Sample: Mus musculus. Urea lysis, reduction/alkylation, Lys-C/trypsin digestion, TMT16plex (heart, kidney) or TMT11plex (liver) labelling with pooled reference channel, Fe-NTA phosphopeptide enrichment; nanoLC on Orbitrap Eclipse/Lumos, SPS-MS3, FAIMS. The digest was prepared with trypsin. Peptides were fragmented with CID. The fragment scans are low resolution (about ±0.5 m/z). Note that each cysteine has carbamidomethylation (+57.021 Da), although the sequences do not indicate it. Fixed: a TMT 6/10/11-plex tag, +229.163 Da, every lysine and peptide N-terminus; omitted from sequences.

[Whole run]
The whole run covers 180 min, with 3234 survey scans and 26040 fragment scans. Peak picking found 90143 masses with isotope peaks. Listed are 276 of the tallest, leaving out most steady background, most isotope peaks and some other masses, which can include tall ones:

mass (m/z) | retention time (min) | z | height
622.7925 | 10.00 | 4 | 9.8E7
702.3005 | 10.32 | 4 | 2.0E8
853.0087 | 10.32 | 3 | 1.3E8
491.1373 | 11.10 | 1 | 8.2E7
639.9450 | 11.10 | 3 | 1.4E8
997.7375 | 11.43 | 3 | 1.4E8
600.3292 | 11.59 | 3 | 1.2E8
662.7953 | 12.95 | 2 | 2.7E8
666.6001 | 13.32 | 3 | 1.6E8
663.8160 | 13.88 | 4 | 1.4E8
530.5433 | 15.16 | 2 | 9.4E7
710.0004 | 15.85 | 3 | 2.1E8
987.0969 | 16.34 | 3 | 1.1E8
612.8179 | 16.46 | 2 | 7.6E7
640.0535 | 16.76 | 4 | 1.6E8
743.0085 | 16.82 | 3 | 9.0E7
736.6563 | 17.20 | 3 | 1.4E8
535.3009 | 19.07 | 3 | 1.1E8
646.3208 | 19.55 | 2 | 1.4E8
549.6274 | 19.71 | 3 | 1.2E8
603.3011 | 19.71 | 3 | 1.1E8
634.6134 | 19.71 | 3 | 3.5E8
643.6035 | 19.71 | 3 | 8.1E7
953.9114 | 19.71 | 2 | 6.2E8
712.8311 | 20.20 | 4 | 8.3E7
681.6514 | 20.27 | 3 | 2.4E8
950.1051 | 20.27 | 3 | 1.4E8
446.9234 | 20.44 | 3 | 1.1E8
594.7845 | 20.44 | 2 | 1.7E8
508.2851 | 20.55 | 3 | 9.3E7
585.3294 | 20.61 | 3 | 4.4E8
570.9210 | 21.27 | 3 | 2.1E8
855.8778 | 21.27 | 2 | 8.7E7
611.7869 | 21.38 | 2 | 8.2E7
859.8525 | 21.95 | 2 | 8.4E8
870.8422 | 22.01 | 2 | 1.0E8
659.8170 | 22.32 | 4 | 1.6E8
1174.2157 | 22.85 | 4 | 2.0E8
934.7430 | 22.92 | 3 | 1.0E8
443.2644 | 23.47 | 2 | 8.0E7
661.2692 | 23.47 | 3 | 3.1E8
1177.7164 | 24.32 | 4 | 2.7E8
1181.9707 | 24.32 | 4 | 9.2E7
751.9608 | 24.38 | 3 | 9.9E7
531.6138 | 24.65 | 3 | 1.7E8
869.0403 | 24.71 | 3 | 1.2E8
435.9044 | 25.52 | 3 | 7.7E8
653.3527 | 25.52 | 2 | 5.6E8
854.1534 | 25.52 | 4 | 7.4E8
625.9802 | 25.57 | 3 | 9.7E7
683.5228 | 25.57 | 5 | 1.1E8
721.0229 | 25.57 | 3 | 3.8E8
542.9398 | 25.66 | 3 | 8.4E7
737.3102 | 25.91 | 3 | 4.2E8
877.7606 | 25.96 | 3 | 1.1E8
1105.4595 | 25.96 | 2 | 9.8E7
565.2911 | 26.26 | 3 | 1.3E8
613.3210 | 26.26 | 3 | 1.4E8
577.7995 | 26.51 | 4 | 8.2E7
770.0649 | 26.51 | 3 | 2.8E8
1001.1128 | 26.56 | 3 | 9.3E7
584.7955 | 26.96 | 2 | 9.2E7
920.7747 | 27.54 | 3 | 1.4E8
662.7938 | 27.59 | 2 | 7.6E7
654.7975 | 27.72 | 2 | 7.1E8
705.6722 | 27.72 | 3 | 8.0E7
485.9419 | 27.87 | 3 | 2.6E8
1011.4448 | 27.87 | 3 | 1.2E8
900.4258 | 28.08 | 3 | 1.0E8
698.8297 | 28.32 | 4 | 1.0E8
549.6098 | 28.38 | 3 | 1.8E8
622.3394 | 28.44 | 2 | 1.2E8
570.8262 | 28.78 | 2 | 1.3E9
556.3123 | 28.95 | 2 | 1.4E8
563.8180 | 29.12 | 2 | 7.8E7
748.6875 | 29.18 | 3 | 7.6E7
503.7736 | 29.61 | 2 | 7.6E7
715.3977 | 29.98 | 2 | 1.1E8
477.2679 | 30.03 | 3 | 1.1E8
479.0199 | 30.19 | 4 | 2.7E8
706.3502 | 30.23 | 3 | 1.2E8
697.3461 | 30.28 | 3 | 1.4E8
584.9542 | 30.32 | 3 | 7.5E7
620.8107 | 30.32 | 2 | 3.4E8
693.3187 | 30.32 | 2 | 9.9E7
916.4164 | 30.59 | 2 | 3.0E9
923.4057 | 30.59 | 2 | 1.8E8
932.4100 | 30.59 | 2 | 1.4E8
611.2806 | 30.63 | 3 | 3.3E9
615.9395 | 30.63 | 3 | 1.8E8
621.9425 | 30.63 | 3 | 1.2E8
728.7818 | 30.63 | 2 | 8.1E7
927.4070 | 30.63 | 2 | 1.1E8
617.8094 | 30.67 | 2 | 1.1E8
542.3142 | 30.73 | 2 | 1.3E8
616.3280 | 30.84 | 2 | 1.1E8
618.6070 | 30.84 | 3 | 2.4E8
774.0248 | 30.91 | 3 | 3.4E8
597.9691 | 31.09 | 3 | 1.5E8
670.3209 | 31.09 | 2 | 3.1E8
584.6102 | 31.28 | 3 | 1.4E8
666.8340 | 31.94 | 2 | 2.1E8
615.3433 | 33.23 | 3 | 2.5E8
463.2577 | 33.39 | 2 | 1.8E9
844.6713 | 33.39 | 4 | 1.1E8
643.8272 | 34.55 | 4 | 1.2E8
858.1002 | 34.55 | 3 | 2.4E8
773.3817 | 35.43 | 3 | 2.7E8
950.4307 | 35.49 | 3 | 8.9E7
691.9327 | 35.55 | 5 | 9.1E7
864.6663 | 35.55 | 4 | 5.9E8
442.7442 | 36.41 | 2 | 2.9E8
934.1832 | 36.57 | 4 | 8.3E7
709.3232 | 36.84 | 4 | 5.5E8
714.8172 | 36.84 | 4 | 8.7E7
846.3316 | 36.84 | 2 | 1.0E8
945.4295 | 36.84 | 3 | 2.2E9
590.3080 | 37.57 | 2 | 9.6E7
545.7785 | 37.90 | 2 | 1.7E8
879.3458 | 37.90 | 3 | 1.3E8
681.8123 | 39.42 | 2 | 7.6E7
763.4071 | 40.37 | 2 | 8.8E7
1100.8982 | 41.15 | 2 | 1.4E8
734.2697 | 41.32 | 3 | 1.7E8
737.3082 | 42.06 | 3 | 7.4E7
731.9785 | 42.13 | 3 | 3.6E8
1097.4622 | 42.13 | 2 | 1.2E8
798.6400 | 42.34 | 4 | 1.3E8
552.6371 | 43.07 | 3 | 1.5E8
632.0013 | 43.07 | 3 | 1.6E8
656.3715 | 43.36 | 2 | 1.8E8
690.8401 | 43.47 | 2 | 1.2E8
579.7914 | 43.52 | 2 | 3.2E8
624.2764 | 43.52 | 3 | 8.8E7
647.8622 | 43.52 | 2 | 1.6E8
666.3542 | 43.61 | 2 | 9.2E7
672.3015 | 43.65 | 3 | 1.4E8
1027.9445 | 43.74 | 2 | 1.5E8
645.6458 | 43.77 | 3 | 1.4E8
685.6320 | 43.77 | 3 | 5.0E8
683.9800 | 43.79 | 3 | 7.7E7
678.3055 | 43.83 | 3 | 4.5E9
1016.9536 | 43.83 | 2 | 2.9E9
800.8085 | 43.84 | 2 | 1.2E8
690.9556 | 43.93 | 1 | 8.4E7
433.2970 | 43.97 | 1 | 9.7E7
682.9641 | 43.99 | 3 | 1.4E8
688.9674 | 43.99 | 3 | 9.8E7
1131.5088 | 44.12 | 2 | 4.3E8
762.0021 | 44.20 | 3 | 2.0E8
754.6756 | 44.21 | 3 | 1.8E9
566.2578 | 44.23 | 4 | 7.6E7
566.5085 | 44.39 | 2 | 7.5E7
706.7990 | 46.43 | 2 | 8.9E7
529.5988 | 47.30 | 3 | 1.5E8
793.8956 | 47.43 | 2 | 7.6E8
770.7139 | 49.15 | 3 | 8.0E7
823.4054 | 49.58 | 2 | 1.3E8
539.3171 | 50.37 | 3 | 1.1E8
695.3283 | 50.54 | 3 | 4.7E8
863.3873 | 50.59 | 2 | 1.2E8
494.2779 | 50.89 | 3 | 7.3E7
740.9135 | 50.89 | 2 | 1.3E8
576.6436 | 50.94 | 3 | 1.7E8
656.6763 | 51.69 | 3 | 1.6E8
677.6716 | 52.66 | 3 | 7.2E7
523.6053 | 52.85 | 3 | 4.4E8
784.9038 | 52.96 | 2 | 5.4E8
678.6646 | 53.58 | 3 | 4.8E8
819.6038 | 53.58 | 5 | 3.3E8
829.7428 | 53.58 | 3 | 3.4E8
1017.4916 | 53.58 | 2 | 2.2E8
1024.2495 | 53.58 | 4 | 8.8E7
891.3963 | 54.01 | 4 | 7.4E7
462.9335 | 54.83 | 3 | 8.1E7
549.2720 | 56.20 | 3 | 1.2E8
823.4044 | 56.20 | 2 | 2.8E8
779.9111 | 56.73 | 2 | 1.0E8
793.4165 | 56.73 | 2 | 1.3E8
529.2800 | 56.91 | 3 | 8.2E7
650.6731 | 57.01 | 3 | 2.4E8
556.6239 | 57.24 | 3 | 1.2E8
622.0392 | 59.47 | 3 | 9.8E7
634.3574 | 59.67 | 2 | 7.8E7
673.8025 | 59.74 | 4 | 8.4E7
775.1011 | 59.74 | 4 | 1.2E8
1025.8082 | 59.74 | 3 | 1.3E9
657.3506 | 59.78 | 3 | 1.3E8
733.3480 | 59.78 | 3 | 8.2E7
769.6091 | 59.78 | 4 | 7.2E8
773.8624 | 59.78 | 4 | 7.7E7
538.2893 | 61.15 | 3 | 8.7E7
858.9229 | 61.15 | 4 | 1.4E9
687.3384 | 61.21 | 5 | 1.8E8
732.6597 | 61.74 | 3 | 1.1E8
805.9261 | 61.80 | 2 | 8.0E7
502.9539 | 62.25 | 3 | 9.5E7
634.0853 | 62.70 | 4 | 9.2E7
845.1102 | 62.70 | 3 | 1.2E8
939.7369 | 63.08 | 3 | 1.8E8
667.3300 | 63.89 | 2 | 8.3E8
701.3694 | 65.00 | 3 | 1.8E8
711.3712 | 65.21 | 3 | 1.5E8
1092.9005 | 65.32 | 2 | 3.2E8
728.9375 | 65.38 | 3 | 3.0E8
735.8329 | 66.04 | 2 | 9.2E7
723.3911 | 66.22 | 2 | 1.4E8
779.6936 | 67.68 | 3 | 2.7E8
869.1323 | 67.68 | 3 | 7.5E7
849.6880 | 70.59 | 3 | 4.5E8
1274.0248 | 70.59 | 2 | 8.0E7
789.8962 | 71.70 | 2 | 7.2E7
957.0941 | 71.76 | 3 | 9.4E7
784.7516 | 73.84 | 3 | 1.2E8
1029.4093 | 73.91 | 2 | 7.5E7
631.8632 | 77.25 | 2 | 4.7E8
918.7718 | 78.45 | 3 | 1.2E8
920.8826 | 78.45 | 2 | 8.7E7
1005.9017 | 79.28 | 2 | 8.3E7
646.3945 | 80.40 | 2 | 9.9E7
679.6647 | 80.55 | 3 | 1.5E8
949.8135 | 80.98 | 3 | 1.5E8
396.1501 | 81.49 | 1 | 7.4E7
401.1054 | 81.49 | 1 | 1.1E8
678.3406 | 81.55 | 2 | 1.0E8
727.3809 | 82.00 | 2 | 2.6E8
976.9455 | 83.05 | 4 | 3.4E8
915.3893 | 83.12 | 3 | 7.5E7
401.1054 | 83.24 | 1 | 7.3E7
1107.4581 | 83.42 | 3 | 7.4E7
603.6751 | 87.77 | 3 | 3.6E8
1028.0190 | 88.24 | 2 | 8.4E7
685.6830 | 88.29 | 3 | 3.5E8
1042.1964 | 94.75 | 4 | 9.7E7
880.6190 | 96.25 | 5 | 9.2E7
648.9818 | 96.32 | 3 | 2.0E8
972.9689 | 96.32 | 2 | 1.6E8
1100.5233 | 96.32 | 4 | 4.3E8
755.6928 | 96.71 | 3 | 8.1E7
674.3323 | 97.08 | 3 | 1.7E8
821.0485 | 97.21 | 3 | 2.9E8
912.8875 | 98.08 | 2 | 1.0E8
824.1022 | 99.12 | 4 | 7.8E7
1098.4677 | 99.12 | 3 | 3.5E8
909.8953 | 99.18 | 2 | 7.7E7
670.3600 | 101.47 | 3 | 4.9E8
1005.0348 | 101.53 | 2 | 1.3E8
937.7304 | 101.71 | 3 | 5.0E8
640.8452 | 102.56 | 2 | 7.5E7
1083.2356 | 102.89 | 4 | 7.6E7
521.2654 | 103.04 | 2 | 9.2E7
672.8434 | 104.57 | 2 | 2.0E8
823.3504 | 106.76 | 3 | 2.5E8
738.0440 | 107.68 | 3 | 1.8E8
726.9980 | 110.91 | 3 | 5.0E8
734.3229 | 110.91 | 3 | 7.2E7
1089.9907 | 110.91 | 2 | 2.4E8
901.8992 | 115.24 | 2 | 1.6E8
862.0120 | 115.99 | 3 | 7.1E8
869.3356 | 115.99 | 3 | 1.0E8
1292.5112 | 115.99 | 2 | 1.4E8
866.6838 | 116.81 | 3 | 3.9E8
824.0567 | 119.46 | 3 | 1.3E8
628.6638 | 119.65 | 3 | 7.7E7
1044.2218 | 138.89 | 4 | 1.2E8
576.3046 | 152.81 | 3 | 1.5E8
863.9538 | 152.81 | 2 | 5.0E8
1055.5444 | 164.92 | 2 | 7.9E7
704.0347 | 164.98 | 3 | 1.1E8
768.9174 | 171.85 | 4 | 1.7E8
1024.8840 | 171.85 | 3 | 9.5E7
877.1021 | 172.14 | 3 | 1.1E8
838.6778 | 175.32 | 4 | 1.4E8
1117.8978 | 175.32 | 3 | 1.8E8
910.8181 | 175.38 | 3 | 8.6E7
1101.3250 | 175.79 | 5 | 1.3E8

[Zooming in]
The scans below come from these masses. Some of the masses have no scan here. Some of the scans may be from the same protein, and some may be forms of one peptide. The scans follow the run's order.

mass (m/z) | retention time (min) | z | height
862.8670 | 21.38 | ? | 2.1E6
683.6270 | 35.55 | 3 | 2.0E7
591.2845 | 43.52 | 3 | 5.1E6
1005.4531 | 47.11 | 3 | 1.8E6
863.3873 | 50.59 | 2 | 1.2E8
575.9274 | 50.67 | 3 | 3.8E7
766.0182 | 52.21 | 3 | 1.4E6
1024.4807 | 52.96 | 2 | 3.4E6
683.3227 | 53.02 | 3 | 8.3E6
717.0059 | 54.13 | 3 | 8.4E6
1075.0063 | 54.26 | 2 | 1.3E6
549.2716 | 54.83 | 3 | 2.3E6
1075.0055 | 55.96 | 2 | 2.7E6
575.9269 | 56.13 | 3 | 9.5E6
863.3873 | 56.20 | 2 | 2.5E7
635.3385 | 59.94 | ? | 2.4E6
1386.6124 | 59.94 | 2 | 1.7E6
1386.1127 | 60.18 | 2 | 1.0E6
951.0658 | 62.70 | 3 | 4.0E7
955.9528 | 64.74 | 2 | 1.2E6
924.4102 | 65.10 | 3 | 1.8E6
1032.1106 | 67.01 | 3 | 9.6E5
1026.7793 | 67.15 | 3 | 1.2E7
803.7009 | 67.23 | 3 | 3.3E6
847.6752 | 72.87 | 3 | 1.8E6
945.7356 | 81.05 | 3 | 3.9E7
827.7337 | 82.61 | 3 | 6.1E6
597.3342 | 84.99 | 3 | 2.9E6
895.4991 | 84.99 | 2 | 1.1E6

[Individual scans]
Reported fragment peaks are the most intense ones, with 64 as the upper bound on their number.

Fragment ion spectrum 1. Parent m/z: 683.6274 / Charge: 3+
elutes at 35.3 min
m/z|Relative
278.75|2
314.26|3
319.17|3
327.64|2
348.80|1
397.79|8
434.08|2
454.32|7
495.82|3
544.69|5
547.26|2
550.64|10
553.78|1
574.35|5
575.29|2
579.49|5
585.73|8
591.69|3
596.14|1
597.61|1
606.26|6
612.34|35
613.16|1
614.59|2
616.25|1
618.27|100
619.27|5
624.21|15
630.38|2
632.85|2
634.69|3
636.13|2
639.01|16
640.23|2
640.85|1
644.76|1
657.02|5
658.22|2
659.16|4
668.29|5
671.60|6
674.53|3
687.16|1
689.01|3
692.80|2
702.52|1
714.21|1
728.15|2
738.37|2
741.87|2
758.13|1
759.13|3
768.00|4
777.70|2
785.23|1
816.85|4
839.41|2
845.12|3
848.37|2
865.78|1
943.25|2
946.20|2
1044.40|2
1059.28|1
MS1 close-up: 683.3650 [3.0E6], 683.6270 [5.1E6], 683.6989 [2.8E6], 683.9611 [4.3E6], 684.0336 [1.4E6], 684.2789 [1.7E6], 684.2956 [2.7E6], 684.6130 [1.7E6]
Hits:
* S[Phospho]RTAS[Phospho]LTSAAS[Phospho]IDGSR (prob. 0.80)
* SRT[Phospho]AS[Phospho]LTSAAS[Phospho]IDGSR (prob. 0.15)
These differ only in where the modification sits.
Fragment ions (best match): 624.21 b(9)-H2O++ or b(9)-NH3++, 397.79 b(5)-H3PO4++, 454.32 b(6)-H3PO4++, 579.49 y(11)++, 668.29 b(10)++, 816.85 b(13)-H3PO4++, 319.17 y(3), 314.26 b(4)-H3PO4++, 547.26 y(5), 327.64 b(3)++

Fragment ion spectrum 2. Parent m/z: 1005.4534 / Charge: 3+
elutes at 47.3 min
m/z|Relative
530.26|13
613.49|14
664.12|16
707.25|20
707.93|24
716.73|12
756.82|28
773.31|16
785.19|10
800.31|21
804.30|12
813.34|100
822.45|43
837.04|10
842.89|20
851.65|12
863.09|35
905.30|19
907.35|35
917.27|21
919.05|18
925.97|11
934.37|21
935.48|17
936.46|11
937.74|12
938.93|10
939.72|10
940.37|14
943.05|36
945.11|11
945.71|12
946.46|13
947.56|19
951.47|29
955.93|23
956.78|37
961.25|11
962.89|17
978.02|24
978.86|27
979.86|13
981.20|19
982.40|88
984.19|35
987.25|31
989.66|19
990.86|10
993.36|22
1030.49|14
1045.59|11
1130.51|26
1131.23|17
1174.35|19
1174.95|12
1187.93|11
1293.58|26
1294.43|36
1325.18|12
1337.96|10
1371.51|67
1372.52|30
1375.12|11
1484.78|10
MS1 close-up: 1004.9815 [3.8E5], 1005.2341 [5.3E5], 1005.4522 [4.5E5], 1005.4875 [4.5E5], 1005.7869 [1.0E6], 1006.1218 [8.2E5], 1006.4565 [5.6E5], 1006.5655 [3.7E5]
Hits:
* SRTLSQSSES[Phospho]GTLPSGPPGHTM[Oxidation]EVSC (prob. 0.25)
* SRTLSQSSESGT[Phospho]LPSGPPGHTM[Oxidation]EVSC (prob. 0.20)
* SRTLSQSS[Phospho]ESGTLPSGPPGHTM[Oxidation]EVSC (prob. 0.20)
* SRTLS[Phospho]QSSESGTLPSGPPGHTM[Oxidation]EVSC (prob. 0.05)
These differ only in where the modification sits.
Fragment ions (best match): 982.40 b(17)-H2O++, 1371.51 y(13), 943.05 b(16)++, 1130.51 y(10), 917.27 b(24)+++, 905.30 y(17)++ or b(15)-H2O++, 989.66 b(7), 773.31 b(13)-H3PO4++, 716.73 b(12)-H3PO4++, 1375.12 b(24)++, 1484.78 y(14)

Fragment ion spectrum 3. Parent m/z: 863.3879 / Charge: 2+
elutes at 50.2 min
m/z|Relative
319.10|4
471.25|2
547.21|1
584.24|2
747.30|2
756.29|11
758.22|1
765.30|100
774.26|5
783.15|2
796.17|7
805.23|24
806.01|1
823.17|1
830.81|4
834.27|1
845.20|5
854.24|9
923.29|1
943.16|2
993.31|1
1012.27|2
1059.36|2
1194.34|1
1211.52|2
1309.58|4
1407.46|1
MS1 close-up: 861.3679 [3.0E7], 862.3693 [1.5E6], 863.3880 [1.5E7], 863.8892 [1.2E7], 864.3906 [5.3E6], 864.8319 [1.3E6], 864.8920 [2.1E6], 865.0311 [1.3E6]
Hits:
* TAS[Phospho]LTS[Phospho]AASIDGSR (prob. 0.30)
* TAS[Phospho]LTSAAS[Phospho]IDGSR (prob. 0.25)
* T[Phospho]ASLTS[Phospho]AASIDGSR (prob. 0.15)
* T[Phospho]ASLTSAAS[Phospho]IDGSR (prob. 0.15)
These differ only in where the modification sits.
Fragment ions (best match): 765.30 b(5)-H2O, 854.24 prec-H2O++, 845.20 y(9)-H3PO4, 319.10 y(3), 1309.58 b(11)-H3PO4, 471.25 b(3)-H3PO4, 584.24 b(4)-H3PO4, 1059.36 y(11)-H3PO4, 547.21 y(5), 1194.34 b(10)-H3PO4, 923.29 b(7)-H3PO4, 1407.46 b(11)

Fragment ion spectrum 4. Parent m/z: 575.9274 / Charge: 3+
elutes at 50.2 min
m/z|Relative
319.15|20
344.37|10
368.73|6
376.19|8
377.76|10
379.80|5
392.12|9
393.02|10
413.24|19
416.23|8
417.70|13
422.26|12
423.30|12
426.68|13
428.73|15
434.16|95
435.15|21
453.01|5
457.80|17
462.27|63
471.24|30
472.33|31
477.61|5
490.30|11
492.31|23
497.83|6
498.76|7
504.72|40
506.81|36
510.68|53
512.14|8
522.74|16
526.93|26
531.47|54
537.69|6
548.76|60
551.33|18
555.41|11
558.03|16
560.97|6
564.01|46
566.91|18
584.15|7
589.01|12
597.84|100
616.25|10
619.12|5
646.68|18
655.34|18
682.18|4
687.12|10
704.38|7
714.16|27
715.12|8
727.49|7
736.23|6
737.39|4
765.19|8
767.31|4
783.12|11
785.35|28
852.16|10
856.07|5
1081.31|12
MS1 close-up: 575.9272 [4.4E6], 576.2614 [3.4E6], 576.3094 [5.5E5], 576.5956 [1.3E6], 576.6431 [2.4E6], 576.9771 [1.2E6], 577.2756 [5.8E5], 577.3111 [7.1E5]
Hits:
* T[Phospho]ASLTSAAS[Phospho]IDGSR (prob. 0.55)
* TAS[Phospho]LTSAAS[Phospho]IDGSR (prob. 0.40)
These differ only in where the modification sits.
Fragment ions (best match): 597.84 b(10)-H3PO4++, 434.16 y(4), 462.27 b(7)-H2O++, 506.81 b(8)++, 472.33 y(9)++, 471.24 b(3)-H3PO4 or b(7)++, 785.35 y(7), 714.16 y(6), 435.15 y(4) 13C, 319.15 y(3), 646.68 b(10)++, 655.34 b(11)-H3PO4++, 457.80 b(8)-H3PO4++, 522.74 y(10)++, 428.73 y(8)++, 423.30 y(9)-H3PO4++, 422.26 b(7)-H3PO4++, 393.02 y(7)++, 616.25 y(6)-H3PO4, 344.37 y(7)-H3PO4++, 416.23 y(4)-H2O, 715.12 y(6) 13C, 704.38 b(11)++, 727.49 b(13)-H3PO4++, 497.83 b(8)-H2O++, 379.80 y(8)-H3PO4++, 682.18 b(4)

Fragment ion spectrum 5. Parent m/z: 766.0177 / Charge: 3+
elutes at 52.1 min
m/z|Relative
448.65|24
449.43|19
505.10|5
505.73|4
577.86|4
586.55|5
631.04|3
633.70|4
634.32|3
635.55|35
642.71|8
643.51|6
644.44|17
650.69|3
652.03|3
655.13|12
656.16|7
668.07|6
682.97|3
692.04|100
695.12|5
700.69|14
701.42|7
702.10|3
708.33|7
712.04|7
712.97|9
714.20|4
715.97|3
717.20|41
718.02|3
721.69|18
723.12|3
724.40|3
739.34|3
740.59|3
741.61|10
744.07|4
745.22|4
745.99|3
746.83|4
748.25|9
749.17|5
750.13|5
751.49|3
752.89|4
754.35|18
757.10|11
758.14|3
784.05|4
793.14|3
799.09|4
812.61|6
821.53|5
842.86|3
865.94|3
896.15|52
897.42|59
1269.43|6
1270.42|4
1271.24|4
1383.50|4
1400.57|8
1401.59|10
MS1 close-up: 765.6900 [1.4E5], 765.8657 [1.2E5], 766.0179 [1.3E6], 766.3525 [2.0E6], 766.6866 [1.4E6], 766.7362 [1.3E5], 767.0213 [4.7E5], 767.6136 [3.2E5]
Hits:
* TLSQSSES[Phospho]GTLPSGPPGHTM[Oxidation] (prob. 0.25)
* TLS[Phospho]QSSESGTLPSGPPGHTM[Oxidation] (prob. 0.20)
* TLSQSS[Phospho]ESGTLPSGPPGHTM[Oxidation] (prob. 0.15)
* TLSQS[Phospho]SESGTLPSGPPGHTM[Oxidation] (prob. 0.05)
These differ only in where the modification sits.
Fragment ions (best match): 692.04 b(11)-H2O++, 896.15 y(9), 635.55 b(10)-H2O++, 448.65 y(9)++, 644.44 b(10)++, 700.69 b(11)++ or b(12)-H3PO4++, 655.13 y(6), 1400.57 b(11), 712.04 y(7), 1269.43 b(10)-H2O, 505.10 y(10)++, 799.09 y(8)

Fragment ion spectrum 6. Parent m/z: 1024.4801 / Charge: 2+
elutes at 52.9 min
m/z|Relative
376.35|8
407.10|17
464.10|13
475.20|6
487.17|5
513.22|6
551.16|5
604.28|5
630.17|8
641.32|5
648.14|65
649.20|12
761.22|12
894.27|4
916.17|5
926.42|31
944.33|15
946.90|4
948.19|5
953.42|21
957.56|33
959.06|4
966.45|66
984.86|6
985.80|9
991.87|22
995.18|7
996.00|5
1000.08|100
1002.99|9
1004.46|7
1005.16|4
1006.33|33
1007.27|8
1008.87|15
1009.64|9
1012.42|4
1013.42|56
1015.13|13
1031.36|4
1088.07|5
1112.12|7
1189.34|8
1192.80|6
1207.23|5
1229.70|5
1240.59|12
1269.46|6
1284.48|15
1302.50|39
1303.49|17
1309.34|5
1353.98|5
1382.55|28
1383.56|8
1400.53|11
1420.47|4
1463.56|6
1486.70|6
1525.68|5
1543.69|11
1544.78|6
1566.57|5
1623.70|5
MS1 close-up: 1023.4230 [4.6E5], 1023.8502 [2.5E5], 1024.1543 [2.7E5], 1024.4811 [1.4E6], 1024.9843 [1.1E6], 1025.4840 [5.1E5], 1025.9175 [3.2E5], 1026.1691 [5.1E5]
Hits:
* TLS[Phospho]QSSESGTLPSGPPGH (prob. 0.45)
* T[Phospho]LSQSSESGTLPSGPPGH (prob. 0.45)
* TLSQS[Phospho]SESGTLPSGPPGH (prob. 0.05)
These differ only in where the modification sits.
Fragment ions (best match): 648.14 y(7), 1302.50 b(11)-H3PO4, 1006.33 y(11), 1382.55 b(11)-H2O, 407.10 y(4), 1303.49 b(11)-H3PO4 13C, 944.33 b(7)-H3PO4, 464.10 y(5), 1015.13 prec-H2O++, 761.22 y(8), 649.20 y(7) 13C, 1543.69 b(14)-H3PO4, 1400.53 b(11), 1007.27 y(11) 13C, 1383.56 b(11)-H2O 13C, 630.17 y(7)-H2O, 1189.34 b(10)-H3PO4, 1486.70 b(13)-H3PO4, 1269.46 b(10)-H2O, 1544.78 b(14)-H3PO4 13C, 513.22 b(3)-H3PO4, 641.32 b(4)-H3PO4, 1309.34 y(14), 1566.57 b(13)-H2O, 1623.70 b(14)-H2O, 551.16 y(6), 1420.47 y(15)-NH3, 1031.36 b(8)-H3PO4

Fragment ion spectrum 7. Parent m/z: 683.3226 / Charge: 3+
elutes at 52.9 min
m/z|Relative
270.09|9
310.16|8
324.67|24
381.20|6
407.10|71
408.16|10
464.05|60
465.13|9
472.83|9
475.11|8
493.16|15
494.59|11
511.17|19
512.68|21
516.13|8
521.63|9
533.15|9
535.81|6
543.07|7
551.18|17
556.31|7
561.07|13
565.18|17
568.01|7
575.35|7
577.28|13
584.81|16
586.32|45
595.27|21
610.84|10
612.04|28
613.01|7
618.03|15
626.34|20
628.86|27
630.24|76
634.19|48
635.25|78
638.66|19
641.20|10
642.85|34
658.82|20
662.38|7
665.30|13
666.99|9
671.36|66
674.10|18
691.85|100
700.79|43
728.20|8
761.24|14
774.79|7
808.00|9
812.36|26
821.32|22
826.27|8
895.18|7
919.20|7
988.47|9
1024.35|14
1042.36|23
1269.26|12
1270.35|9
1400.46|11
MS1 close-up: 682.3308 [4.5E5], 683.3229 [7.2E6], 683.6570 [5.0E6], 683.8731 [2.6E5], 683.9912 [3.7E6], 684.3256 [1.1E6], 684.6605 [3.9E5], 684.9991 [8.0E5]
Hits:
* TLS[Phospho]QSSESGTLPSGPPGH (prob. 0.65)
* T[Phospho]LSQSSESGTLPSGPPGH (prob. 0.20)
* TLSQS[Phospho]SESGTLPSGPPGH (prob. 0.15)
These differ only in where the modification sits.
Fragment ions (best match): 691.85 b(11)-H2O++, 635.25 b(10)-H2O++, 630.24 y(7)-H2O, 407.10 y(4), 464.05 y(5), 700.79 b(11)++, 612.04 y(13)++, 812.36 b(14)-H2O++, 324.67 y(7)++, 1042.36 b(7), 821.32 b(14)++ or b(15)-H3PO4++, 595.27 b(10)-H3PO4++, 551.18 y(6), 584.81 b(9)-H2O++, 1024.35 b(7)-H2O, 761.24 y(8), 1400.46 b(11), 408.16 y(4) 13C, 641.20 b(4)-H3PO4, 533.15 y(6)-H2O, 465.13 y(5) 13C, 310.16 y(3), 728.20 b(5)-H3PO4, 826.27 b(5), 895.18 b(6)-H2O, 919.20 y(10), 568.01 y(12)++, 381.20 y(8)++

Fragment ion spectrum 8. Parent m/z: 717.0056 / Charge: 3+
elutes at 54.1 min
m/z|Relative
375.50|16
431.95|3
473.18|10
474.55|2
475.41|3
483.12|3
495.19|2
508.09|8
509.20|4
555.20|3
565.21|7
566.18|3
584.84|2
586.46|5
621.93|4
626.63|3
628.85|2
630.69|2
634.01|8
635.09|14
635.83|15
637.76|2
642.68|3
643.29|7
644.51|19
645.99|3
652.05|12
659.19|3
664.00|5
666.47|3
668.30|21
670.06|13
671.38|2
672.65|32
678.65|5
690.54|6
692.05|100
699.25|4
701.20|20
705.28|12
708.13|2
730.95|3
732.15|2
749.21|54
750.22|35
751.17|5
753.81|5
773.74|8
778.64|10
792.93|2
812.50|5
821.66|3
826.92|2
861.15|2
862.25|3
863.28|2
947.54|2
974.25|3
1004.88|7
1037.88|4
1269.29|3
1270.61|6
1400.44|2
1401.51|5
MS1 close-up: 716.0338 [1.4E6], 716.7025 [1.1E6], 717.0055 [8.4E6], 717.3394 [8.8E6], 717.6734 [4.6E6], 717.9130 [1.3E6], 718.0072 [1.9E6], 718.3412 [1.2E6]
Hits:
* TLSQSS[Phospho]ESGTLPSGPPGHT (prob. 0.25)
* TLSQS[Phospho]SESGTLPSGPPGHT (prob. 0.20)
* TLSQSSES[Phospho]GTLPSGPPGHT (prob. 0.20)
These differ only in where the modification sits.
Fragment ions (best match): 692.05 b(11)-H2O++, 749.21 y(8), 701.20 b(11)++, 644.51 b(10)++, 375.50 y(8)++, 635.09 b(10)-H2O++ or y(7)-NH3, 652.05 y(7) or b(11)-H3PO4++, 473.18 y(10)-H2O++, 634.01 y(7)-H2O, 508.09 y(5), 565.21 y(6), 862.25 y(9), 566.18 y(6) 13C, 659.19 b(4), 863.28 y(9) 13C, 792.93 b(13)++, 1400.44 b(11)

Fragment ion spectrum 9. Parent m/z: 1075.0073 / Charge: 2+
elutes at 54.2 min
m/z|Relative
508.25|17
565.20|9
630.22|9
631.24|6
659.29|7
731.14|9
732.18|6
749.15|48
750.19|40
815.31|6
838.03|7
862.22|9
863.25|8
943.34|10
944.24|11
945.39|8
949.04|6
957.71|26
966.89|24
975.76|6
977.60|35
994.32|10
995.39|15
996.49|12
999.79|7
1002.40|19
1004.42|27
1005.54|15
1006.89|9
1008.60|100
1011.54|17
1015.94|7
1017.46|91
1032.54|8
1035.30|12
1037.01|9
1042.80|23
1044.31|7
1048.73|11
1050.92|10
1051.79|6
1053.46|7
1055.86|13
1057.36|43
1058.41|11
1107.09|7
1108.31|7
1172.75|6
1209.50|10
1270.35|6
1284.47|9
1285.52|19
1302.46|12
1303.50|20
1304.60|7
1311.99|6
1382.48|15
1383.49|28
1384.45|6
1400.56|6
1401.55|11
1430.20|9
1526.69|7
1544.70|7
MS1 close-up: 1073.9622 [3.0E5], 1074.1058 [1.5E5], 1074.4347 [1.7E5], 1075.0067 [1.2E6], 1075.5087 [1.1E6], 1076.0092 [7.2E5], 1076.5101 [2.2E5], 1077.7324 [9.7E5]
Hits:
* TLSQS[Phospho]SESGTLPSGPPGHT (prob. 0.45)
* TLSQSS[Phospho]ESGTLPSGPPGHT (prob. 0.25)
* TLS[Phospho]QSSESGTLPSGPPGHT (prob. 0.05)
These differ only in where the modification sits.
Fragment ions (best match): 749.15 y(8), 1383.49 b(11)-NH3, 1002.40 y(11)-H2O, 508.25 y(5), 862.22 y(9), 565.20 y(6), 659.29 b(4), 815.31 b(6)-H3PO4, 1384.45 b(11)-NH3 13C, 1400.56 b(11)

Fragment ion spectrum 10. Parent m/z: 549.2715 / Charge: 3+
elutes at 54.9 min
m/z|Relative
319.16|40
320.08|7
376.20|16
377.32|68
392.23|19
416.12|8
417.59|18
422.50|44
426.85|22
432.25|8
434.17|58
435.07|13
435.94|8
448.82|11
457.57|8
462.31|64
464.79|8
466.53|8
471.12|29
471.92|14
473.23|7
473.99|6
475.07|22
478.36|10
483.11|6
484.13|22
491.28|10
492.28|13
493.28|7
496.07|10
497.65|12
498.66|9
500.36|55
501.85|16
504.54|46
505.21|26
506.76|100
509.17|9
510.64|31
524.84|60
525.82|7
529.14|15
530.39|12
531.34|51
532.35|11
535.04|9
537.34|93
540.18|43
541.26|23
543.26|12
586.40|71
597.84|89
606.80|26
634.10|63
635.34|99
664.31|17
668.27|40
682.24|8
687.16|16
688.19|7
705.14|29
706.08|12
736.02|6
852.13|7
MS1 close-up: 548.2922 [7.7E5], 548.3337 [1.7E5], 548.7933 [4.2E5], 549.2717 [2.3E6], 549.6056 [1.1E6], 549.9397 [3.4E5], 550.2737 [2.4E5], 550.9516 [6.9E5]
Hits:
* TAS[Phospho]LTSAASIDGSR (prob. 0.65)
* T[Phospho]ASLTSAASIDGSR (prob. 0.15)
* TASLT[Phospho]SAASIDGSR (prob. 0.10)
These differ only in where the modification sits.
Fragment ions (best match): 506.76 b(8)++, 597.84 b(10)-H2O++, 462.31 b(7)-H2O++, 634.10 y(6), 434.17 y(4), 319.16 y(3), 471.12 b(7)++ or b(3)-H3PO4, 705.14 y(7), 606.80 b(10)++, 664.31 b(11)++ or b(4)-H2O, 529.14 y(5)-H2O, 435.07 y(4) 13C, 706.08 y(7) 13C, 543.26 prec-H2O+++, 682.24 b(4), 457.57 b(8)-H3PO4++, 416.12 y(4)-H2O, 432.25 y(9)++

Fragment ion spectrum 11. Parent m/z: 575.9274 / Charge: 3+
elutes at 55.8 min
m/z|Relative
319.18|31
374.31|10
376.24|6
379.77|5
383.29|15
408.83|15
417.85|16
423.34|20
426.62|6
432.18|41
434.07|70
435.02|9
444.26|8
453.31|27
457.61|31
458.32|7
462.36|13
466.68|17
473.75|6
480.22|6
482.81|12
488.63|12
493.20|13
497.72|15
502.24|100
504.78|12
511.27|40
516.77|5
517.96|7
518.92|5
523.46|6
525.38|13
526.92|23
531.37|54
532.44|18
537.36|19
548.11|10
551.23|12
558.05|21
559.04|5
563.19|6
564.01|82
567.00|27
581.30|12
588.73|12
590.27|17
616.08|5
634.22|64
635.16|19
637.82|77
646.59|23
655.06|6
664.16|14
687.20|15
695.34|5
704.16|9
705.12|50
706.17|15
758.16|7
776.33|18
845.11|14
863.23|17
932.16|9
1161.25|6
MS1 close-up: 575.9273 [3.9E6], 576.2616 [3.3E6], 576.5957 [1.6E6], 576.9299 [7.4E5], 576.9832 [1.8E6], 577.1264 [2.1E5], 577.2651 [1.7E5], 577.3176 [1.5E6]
Hits:
* T[Phospho]AS[Phospho]LTSAASIDGSR (prob. 0.90)
Fragment ions: 502.24 b(7)-H2O++, 637.82 b(10)-H2O++, 434.07 y(4), 634.22 y(6), 705.12 y(7), 432.18 y(9)++, 511.27 b(7)++, 319.18 y(3), 646.59 b(10)++, 635.16 y(6) 13C, 776.33 y(8), 590.27 b(9)++, 863.23 b(5) or y(9), 706.17 y(7) 13C, 687.20 y(7)-H2O, 497.72 b(8)-H3PO4++, 664.16 b(4)-H3PO4, 462.36 b(7)-H3PO4++, 482.81 y(10)++, 581.30 b(9)-H2O++, 435.02 y(4) 13C, 704.16 b(11)++, 473.75 y(10)-H2O++, 426.62 b(6)-H3PO4++, 655.06 b(11)-H3PO4++, 379.77 y(8)-H2O++, 695.34 b(11)-H2O++

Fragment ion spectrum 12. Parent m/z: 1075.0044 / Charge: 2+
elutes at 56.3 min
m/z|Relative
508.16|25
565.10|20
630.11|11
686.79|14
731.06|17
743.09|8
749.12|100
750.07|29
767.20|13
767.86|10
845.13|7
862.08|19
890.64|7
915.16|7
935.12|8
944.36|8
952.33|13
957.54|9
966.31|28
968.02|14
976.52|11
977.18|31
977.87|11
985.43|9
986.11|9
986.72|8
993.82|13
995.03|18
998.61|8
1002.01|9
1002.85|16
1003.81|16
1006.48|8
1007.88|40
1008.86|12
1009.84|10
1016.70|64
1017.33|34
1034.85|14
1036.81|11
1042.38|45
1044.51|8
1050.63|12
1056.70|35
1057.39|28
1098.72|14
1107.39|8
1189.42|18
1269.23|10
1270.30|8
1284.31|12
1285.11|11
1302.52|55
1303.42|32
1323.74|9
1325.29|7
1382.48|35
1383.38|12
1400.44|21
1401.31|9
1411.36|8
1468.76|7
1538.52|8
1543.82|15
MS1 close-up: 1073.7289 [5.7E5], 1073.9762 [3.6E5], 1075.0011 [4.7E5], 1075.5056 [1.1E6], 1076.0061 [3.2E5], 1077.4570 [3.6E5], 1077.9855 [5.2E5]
Hits:
* T[Phospho]LSQSSESGTLPSGPPGHT (prob. 0.30)
* TLS[Phospho]QSSESGTLPSGPPGHT (prob. 0.30)
* TLSQS[Phospho]SESGTLPSGPPGHT (prob. 0.20)
These differ only in where the modification sits.
Fragment ions (best match): 749.12 y(8), 1302.52 b(11)-H3PO4, 1042.38 b(7), 1382.48 b(11)-H2O, 1303.42 b(11)-H3PO4 13C, 750.07 y(8) 13C, 966.31 b(18)-H3PO4++, 508.16 y(5), 1400.44 b(11), 565.10 y(6), 862.08 y(9), 1189.42 b(10)-H3PO4, 1383.38 b(11)-H2O 13C, 1401.31 b(11) 13C, 1107.39 y(12), 1538.52 y(16), 944.36 b(7)-H3PO4

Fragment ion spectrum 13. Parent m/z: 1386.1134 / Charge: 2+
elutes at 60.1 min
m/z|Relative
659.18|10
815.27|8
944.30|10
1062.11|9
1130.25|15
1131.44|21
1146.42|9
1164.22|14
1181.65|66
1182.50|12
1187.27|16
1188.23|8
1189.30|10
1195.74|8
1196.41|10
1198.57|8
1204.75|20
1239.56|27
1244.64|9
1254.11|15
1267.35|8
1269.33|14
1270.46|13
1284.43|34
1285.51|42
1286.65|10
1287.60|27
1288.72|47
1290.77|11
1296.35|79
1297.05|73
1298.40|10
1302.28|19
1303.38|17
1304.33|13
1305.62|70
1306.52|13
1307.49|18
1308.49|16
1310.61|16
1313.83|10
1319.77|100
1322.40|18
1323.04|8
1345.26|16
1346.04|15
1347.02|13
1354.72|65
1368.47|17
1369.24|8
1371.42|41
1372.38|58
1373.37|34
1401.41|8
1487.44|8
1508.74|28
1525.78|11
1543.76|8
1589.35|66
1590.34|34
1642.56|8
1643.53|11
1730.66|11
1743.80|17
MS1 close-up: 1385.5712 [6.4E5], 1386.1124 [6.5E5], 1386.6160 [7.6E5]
Hits:
* TLSQS[Phospho]SESGTLPSGPPGHTM[Oxidation]EVSC (prob. 0.35)
* TLSQSS[Phospho]ESGTLPSGPPGHTM[Oxidation]EVSC (prob. 0.20)
* TLSQSSES[Phospho]GTLPSGPPGHTM[Oxidation]EVSC (prob. 0.15)
* TLS[Phospho]QSSESGTLPSGPPGHTM[Oxidation]EVSC (prob. 0.15)
These differ only in where the modification sits.
Fragment ions (best match): 1297.05 b(23)++, 1371.42 y(13), 1287.60 b(10), 1187.27 y(11), 1643.53 y(16) 13C, 659.18 b(4), 944.30 b(7)-H3PO4, 1642.56 y(16), 1188.23 y(11) 13C, 815.27 b(6)-H3PO4, 1543.76 b(14)-H3PO4

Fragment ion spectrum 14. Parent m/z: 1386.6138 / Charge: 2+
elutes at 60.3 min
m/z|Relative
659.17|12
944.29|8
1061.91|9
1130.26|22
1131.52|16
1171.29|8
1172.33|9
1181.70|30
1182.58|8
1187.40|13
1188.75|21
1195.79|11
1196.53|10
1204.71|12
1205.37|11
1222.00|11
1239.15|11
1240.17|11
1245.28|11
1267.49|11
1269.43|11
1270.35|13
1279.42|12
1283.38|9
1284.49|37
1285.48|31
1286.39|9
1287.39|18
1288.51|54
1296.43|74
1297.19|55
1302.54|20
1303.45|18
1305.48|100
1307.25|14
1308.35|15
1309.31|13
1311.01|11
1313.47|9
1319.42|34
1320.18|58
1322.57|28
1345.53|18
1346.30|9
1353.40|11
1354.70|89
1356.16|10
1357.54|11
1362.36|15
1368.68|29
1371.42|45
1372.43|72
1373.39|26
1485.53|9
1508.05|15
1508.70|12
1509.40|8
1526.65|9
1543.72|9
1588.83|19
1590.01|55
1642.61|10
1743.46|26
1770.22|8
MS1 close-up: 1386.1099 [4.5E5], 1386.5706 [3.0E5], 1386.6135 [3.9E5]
Hits:
* TLSQS[Phospho]SESGTLPSGPPGHTM[Oxidation]EVSC as its M+1 isotope (prob. 0.35)
* TLSQSS[Phospho]ESGTLPSGPPGHTM[Oxidation]EVSC as its M+1 isotope (prob. 0.20)
* TLS[Phospho]QSSESGTLPSGPPGHTM[Oxidation]EVSC as its M+1 isotope (prob. 0.15)
* TLSQSSES[Phospho]GTLPSGPPGHTM[Oxidation]EVSC as its M+1 isotope (prob. 0.10)
These differ only in where the modification sits.
Fragment ions (best match): 1372.43 a(11), 1371.42 y(13), 1130.26 y(10), 1302.54 b(11)-H3PO4, 1303.45 b(11)-H3PO4 13C, 1287.39 b(10), 1187.40 y(11), 1270.35 b(10)-NH3, 1204.71 b(22)-H3PO4++, 659.17 b(4), 1353.40 y(13)-H2O, 1269.43 b(10)-H2O, 1642.61 y(16), 1543.72 b(14)-H3PO4, 944.29 b(7)-H3PO4

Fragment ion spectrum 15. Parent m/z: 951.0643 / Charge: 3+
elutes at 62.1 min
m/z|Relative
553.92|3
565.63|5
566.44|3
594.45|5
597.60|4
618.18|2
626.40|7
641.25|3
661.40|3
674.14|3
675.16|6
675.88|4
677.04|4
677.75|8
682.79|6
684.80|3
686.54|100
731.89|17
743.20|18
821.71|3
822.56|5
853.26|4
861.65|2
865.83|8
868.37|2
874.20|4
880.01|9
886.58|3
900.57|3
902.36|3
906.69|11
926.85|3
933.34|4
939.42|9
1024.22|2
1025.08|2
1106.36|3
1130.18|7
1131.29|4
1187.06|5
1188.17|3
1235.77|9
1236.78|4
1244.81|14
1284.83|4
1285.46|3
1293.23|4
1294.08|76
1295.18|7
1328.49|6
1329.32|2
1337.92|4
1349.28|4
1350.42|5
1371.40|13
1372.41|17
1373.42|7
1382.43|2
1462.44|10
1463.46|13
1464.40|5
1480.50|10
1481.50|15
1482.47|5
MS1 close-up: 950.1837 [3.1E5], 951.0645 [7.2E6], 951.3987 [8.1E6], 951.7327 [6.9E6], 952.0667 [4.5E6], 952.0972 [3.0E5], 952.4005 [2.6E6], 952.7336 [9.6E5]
Hits:
* TLSQS[Phospho]S[Phospho]ESGTLPSGPPGHTM[Oxidation]EVSC (prob. 0.10)
* TLS[Phospho]QS[Phospho]SESGTLPSGPPGHTM[Oxidation]EVSC (prob. 0.10)
* TLS[Phospho]QSS[Phospho]ESGTLPSGPPGHTM[Oxidation]EVSC (prob. 0.10)
* TLSQS[Phospho]SES[Phospho]GTLPSGPPGHTM[Oxidation]EVSC (prob. 0.10)
These differ only in where the modification sits.
Fragment ions (best match): 686.54 y(13)++, 743.20 y(14)++, 1244.81 b(22)-H3PO4++, 1463.46 b(11)-NH3, 1371.40 y(13), 1462.44 b(11)-H2O, 1480.50 b(11), 1350.42 b(10)-NH3, 1464.40 b(11)-NH3 13C, 821.71 y(16)++, 1382.43 b(11)-H3PO4

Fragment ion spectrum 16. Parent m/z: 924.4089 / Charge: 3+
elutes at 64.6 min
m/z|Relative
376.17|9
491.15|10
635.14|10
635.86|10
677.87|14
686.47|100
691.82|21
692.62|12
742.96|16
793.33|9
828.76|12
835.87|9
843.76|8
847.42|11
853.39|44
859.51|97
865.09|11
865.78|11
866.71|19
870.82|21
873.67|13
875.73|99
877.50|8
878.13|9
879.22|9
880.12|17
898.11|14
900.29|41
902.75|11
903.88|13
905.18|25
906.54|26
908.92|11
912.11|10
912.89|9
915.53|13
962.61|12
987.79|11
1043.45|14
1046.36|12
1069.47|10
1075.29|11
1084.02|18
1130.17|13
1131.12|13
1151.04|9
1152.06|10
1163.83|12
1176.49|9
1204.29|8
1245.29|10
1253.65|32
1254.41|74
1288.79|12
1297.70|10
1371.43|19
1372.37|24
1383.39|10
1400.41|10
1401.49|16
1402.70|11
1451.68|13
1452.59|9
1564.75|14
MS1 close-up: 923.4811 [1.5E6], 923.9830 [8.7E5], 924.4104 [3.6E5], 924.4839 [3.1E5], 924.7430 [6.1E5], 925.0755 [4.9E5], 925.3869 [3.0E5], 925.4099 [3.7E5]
Hits:
* TLSQSSES[Phospho]GTLPSGPPGHTM[Oxidation]EVSC (prob. 0.40)
* TLSQS[Phospho]SESGTLPSGPPGHTM[Oxidation]EVSC (prob. 0.15)
* TLS[Phospho]QSSESGTLPSGPPGHTM[Oxidation]EVSC (prob. 0.10)
* TLSQSSESGT[Phospho]LPSGPPGHTM[Oxidation]EVSC (prob. 0.10)
These differ only in where the modification sits.
Fragment ions (best match): 686.47 y(13)++, 1253.65 b(22)++, 1371.43 y(13), 742.96 y(14)++, 898.11 b(17)-H3PO4++, 962.61 b(7), 793.33 y(15)++ or b(13)++, 1204.29 b(21)++

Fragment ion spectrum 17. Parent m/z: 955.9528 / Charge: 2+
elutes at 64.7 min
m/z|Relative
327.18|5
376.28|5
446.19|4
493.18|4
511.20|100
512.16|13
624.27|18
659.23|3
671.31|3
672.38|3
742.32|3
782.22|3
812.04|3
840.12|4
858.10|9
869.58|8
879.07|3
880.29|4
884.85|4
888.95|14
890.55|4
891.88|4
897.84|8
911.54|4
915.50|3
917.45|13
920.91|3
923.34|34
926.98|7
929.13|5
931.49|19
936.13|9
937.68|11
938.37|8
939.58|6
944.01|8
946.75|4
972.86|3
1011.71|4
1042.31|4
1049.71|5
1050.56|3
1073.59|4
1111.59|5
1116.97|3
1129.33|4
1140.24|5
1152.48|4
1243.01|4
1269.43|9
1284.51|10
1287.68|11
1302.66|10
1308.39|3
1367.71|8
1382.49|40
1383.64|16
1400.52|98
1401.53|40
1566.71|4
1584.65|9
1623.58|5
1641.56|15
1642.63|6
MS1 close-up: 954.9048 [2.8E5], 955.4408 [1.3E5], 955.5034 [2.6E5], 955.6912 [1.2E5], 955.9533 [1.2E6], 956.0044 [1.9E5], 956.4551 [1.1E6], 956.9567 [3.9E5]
Hits:
* TLSQS[Phospho]SESGTLPSGPPG (prob. 0.50)
* TLSQSS[Phospho]ESGTLPSGPPG (prob. 0.30)
* TLS[Phospho]QSSESGTLPSGPPG (prob. 0.05)
These differ only in where the modification sits.
Fragment ions (best match): 511.20 y(6), 1400.52 b(11), 1382.49 b(11)-H2O, 1401.53 b(11) 13C, 624.27 y(7), 1641.56 b(14), 512.16 y(6) 13C, 1287.68 b(10), 1302.66 b(11)-H3PO4, 1269.43 b(10)-H2O, 1584.65 b(13), 1642.63 b(14) 13C, 327.18 y(4), 1111.59 b(8)-H2O, 1623.58 b(14)-H2O, 1566.71 b(13)-H2O, 493.18 y(6)-H2O, 1129.33 b(8), 1042.31 b(7), 782.22 y(9), 659.23 b(4)

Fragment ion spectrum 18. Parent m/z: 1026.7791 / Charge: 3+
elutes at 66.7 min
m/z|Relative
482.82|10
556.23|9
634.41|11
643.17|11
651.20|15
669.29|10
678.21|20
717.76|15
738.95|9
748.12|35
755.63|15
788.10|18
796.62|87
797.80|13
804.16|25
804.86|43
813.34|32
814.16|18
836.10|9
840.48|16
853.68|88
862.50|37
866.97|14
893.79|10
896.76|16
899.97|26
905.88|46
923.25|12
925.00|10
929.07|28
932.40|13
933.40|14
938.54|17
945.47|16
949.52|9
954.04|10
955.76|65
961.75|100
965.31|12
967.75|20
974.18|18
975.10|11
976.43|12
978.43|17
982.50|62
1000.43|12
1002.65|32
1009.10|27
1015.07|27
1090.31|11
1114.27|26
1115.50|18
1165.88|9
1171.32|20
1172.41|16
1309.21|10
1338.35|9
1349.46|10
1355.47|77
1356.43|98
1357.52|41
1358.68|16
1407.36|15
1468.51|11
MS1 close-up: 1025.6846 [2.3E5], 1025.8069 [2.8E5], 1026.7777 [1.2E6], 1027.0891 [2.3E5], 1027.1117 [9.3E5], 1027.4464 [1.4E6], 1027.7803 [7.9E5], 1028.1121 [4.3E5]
Hits:
* S[Phospho]RTLS[Phospho]QSSESGTLPSGPPGHTMEVSC (prob. 0.25)
* SRT[Phospho]LS[Phospho]QSSESGTLPSGPPGHTMEVSC (prob. 0.25)
* SRTLSQS[Phospho]S[Phospho]ESGTLPSGPPGHTMEVSC (prob. 0.10)
* SRTLSQS[Phospho]SES[Phospho]GTLPSGPPGHTMEVSC (prob. 0.05)
These differ only in where the modification sits.
Fragment ions (best match): 1355.47 y(13), 982.50 b(17)-H3PO4++, 862.50 b(13)++ or b(22)+++, 813.34 b(13)-H3PO4++, 1009.10 y(20)++, 1114.27 y(10), 1171.32 y(11), 678.21 y(13)++ or b(10)-H3PO4++, 938.54 b(24)+++, 1172.41 y(11) 13C, 945.47 b(15)-H2O++, 1407.36 b(24)++, 965.31 y(19)++, 634.41 b(9)-H3PO4++, 1468.51 y(14), 669.29 b(4)-H3PO4 or y(13)-H2O++, 482.82 b(6)-H3PO4++, 556.23 b(3)-H3PO4

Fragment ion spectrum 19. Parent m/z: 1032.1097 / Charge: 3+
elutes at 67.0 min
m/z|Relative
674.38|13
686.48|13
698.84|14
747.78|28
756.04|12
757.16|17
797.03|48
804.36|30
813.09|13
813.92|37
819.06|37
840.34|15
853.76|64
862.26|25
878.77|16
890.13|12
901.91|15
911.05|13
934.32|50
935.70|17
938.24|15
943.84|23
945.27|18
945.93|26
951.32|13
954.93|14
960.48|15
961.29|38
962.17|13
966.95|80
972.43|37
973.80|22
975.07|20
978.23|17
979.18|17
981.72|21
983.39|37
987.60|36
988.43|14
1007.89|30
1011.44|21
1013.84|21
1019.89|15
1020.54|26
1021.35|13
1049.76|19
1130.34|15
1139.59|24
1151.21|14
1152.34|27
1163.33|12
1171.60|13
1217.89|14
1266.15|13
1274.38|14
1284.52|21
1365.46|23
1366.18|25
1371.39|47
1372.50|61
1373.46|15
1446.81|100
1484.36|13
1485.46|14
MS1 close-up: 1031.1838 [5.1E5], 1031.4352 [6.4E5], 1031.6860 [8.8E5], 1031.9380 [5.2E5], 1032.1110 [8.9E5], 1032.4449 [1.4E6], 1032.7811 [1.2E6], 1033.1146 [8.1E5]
Hits:
* SRTLS[Phospho]QSSES[Phospho]GTLPSGPPGHTM[Oxidation]EVSC (prob. 0.15)
* SRTLSQSS[Phospho]ES[Phospho]GTLPSGPPGHTM[Oxidation]EVSC (prob. 0.10)
* SRTLSQS[Phospho]SES[Phospho]GTLPSGPPGHTM[Oxidation]EVSC (prob. 0.10)
* SRT[Phospho]LSQSSES[Phospho]GTLPSGPPGHTM[Oxidation]EVSC (prob. 0.05)
These differ only in where the modification sits.
Fragment ions (best match): 934.32 b(16)-H3PO4++, 1371.39 y(13), 819.06 b(21)+++, 983.39 b(16)++, 1007.89 y(20)-H3PO4++, 1139.59 b(8)-NH3, 1130.34 y(10), 1274.38 y(12), 911.05 b(14)++ or b(23)+++, 686.48 y(13)++

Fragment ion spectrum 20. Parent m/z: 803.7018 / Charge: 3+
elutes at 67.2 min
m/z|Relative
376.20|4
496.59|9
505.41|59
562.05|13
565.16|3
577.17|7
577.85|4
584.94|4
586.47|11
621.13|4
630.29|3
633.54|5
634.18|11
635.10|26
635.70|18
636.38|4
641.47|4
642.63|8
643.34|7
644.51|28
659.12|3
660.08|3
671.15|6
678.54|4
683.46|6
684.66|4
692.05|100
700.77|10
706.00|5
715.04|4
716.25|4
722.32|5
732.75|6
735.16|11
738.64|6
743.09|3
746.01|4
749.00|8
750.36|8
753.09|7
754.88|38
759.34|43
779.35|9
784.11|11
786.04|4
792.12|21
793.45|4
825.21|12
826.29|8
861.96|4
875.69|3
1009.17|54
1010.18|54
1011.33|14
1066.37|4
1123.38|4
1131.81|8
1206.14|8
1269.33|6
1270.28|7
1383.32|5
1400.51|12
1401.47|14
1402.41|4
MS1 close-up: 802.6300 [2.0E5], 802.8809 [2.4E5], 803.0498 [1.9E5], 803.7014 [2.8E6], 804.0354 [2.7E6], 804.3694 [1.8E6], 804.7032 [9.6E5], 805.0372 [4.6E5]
Hits:
* TLSQS[Phospho]SESGTLPSGPPGHTME (prob. 0.35)
* TLSQSS[Phospho]ESGTLPSGPPGHTME (prob. 0.25)
* TLSQSSES[Phospho]GTLPSGPPGHTME (prob. 0.15)
* TLS[Phospho]QSSESGTLPSGPPGHTME (prob. 0.15)
These differ only in where the modification sits.
Fragment ions (best match): 692.05 b(11)-H2O++, 505.41 y(10)++, 1009.17 y(10), 644.51 b(10)++, 635.10 b(10)-H2O++, 792.12 y(16)++, 562.05 y(11)++, 825.21 y(8), 1400.51 b(11), 700.77 b(11)++ or b(12)-H3PO4++, 1131.81 b(20)++, 671.15 y(6), 875.69 y(17)++, 659.12 b(4)

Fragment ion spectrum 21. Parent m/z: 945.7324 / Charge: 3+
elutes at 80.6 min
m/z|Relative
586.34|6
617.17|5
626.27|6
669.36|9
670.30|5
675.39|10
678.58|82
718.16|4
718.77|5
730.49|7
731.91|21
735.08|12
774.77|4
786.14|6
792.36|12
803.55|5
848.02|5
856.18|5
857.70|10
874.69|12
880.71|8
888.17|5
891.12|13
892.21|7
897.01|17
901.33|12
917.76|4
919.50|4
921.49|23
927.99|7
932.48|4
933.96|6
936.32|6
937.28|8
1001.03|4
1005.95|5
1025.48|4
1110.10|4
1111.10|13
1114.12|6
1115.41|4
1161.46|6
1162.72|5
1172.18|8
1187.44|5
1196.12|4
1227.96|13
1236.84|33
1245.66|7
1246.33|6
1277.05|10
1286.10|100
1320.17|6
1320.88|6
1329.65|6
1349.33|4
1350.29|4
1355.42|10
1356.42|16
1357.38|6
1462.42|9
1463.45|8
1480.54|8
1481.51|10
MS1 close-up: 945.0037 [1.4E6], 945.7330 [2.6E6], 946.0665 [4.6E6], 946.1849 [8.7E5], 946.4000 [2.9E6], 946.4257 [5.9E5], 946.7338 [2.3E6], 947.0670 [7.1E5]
Hits:
* TLSQS[Phospho]SES[Phospho]GTLPSGPPGHTMEVSC (prob. 0.15)
* TLSQSS[Phospho]ES[Phospho]GTLPSGPPGHTMEVSC (prob. 0.10)
* TLS[Phospho]QSSES[Phospho]GTLPSGPPGHTMEVSC (prob. 0.10)
* TLSQS[Phospho]S[Phospho]ESGTLPSGPPGHTMEVSC (prob. 0.10)
These differ only in where the modification sits.
Fragment ions (best match): 678.58 y(13)++, 1236.84 b(22)-H3PO4++, 735.08 y(14)++, 1355.42 y(13), 1277.05 b(22)-NH3++ or b(22)-H2O++, 669.36 y(13)-H2O++, 1480.54 b(11), 1025.48 b(7)-NH3

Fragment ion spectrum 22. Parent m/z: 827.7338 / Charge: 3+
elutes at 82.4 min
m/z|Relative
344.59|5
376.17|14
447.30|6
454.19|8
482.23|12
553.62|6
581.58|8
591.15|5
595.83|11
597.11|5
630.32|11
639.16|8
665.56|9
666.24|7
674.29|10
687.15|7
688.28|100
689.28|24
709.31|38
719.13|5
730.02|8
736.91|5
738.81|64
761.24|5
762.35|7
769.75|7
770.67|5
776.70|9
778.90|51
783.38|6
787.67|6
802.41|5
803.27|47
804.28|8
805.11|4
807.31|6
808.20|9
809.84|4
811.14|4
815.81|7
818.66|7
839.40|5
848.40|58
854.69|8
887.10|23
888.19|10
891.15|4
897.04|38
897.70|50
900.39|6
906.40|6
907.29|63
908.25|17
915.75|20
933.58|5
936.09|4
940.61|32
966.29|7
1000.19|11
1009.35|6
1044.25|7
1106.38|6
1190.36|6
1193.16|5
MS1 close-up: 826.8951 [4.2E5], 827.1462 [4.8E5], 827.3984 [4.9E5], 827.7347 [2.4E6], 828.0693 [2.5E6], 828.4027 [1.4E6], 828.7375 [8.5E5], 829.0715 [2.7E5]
Hits:
* HDPSLQPWSAS[Phospho]YDPGSAK (prob. 0.70)
* HDPSLQPWS[Phospho]ASYDPGSAK (prob. 0.30)
These differ only in where the modification sits.
Fragment ions (best match): 688.28 y(5), 907.29 b(6), 848.40 b(13)-H3PO4++, 897.70 b(13)++, 803.27 y(6), 709.31 b(11)-H3PO4++, 689.28 y(5) 13C, 376.17 y(1), 482.23 b(2), 630.32 b(9)-H2O++, 595.83 b(8)++, 1000.19 y(16)++, 639.16 b(9)++, 454.19 a(2) or b(6)++, 804.28 y(6) 13C, 666.24 b(4), 966.29 y(7), 1106.38 y(9)-H3PO4, 1190.36 b(8), 447.30 y(2), 553.62 y(9)-H3PO4++, 787.67 y(12)++, 761.24 b(5)-H2O, 591.15 y(4), 597.11 y(10)-H3PO4++

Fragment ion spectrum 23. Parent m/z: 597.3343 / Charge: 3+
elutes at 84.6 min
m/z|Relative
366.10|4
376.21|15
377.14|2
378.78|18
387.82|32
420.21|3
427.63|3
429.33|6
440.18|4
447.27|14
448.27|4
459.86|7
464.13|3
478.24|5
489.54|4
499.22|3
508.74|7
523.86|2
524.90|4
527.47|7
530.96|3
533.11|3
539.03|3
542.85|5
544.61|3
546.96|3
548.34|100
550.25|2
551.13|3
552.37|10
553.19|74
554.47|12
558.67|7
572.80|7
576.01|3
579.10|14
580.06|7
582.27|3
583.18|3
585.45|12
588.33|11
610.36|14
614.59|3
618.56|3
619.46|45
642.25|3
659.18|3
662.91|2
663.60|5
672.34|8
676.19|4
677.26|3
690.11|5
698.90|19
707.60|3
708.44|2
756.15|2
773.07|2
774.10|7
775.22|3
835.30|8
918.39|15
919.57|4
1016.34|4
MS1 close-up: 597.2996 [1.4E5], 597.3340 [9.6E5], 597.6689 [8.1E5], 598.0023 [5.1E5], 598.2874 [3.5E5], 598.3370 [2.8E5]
Hits:
* PLLPGQT[Phospho]PETAK (prob. 0.99)
Fragment ions: 548.34 y(3), 553.19 b(3), 619.46 y(9)++, 387.82 y(5)++, 698.90 b(11)-H2O++, 376.21 y(1), 918.39 b(7)-H3PO4, 610.36 y(9)-H2O++, 447.27 y(2), 835.30 b(6), 1016.34 b(7), 448.27 y(2) 13C, 919.57 b(7)-H3PO4 13C, 440.18 b(2), 377.14 y(1) 13C

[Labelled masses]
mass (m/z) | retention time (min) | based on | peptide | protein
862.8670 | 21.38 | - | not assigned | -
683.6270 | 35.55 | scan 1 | S[Phospho]RTAS[Phospho]LTSAAS[Phospho]IDGSR (site uncertain) | Ndrg2
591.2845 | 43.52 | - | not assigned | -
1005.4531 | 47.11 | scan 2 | SRTLSQSSES[Phospho]GTLPSGPPGHTM[Oxidation]EVSC (only a guess) | Ndrg2, if the peptide is right
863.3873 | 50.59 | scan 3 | TAS[Phospho]LTS[Phospho]AASIDGSR (site uncertain) | Ndrg2
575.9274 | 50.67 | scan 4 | T[Phospho]ASLTSAAS[Phospho]IDGSR (site uncertain) | Ndrg2
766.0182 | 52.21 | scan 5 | TLSQSSES[Phospho]GTLPSGPPGHTM[Oxidation] (only a guess) | Ndrg2, if the peptide is right
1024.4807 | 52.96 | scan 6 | TLS[Phospho]QSSESGTLPSGPPGH (site uncertain) | Ndrg2
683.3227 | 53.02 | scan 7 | TLS[Phospho]QSSESGTLPSGPPGH (site uncertain) | Ndrg2
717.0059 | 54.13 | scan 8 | TLSQSS[Phospho]ESGTLPSGPPGHT (only a guess) | Ndrg2, if the peptide is right
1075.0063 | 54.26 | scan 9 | TLSQS[Phospho]SESGTLPSGPPGHT (only a guess) | Ndrg2, if the peptide is right
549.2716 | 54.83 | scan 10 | TAS[Phospho]LTSAASIDGSR (site uncertain) | Ndrg2
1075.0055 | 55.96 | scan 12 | T[Phospho]LSQSSESGTLPSGPPGHT (site uncertain) | Ndrg2
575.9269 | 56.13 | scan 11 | T[Phospho]AS[Phospho]LTSAASIDGSR | Ndrg2
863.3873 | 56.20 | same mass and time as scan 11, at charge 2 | T[Phospho]AS[Phospho]LTSAASIDGSR | Ndrg2
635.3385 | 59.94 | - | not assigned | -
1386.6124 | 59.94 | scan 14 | TLSQS[Phospho]SESGTLPSGPPGHTM[Oxidation]EVSC as its M+1 isotope (site uncertain) | Ndrg2
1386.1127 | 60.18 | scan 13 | TLSQS[Phospho]SESGTLPSGPPGHTM[Oxidation]EVSC (site uncertain) | Ndrg2
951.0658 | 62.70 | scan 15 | TLSQS[Phospho]S[Phospho]ESGTLPSGPPGHTM[Oxidation]EVSC (only a guess) | Ndrg2, if the peptide is right
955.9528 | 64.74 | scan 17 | TLSQS[Phospho]SESGTLPSGPPG (site uncertain) | Ndrg2
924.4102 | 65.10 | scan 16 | TLSQSSES[Phospho]GTLPSGPPGHTM[Oxidation]EVSC (only a guess) | Ndrg2, if the peptide is right
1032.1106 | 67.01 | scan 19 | SRTLS[Phospho]QSSES[Phospho]GTLPSGPPGHTM[Oxidation]EVSC (only a guess) | Ndrg2, if the peptide is right
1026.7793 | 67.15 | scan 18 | S[Phospho]RTLS[Phospho]QSSESGTLPSGPPGHTMEVSC (only a guess) | Ndrg2, if the peptide is right
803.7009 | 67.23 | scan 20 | TLSQS[Phospho]SESGTLPSGPPGHTME (site uncertain) | Ndrg2
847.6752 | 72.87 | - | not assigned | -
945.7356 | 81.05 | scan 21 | TLSQS[Phospho]SES[Phospho]GTLPSGPPGHTMEVSC (only a guess) | Ndrg2, if the peptide is right
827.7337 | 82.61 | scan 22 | HDPSLQPWSAS[Phospho]YDPGSAK (site uncertain) | Ca3
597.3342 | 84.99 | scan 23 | PLLPGQT[Phospho]PETAK | Ndrg2
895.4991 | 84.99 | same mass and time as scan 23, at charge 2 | PLLPGQT[Phospho]PETAK | Ndrg2

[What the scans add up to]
- Scans 1, 3, 4, 6, 7, 10, 11, 12, 13, 14, 17, 20 and 23: 8 peptides of Protein NDRG2 (Ndrg2, Q9QYG0). These scans cover residues 14-25, 328-343 and 348-371 of its 371 residues. Scans 2, 5, 8, 9, 15, 16, 18, 19 and 21 may belong here too.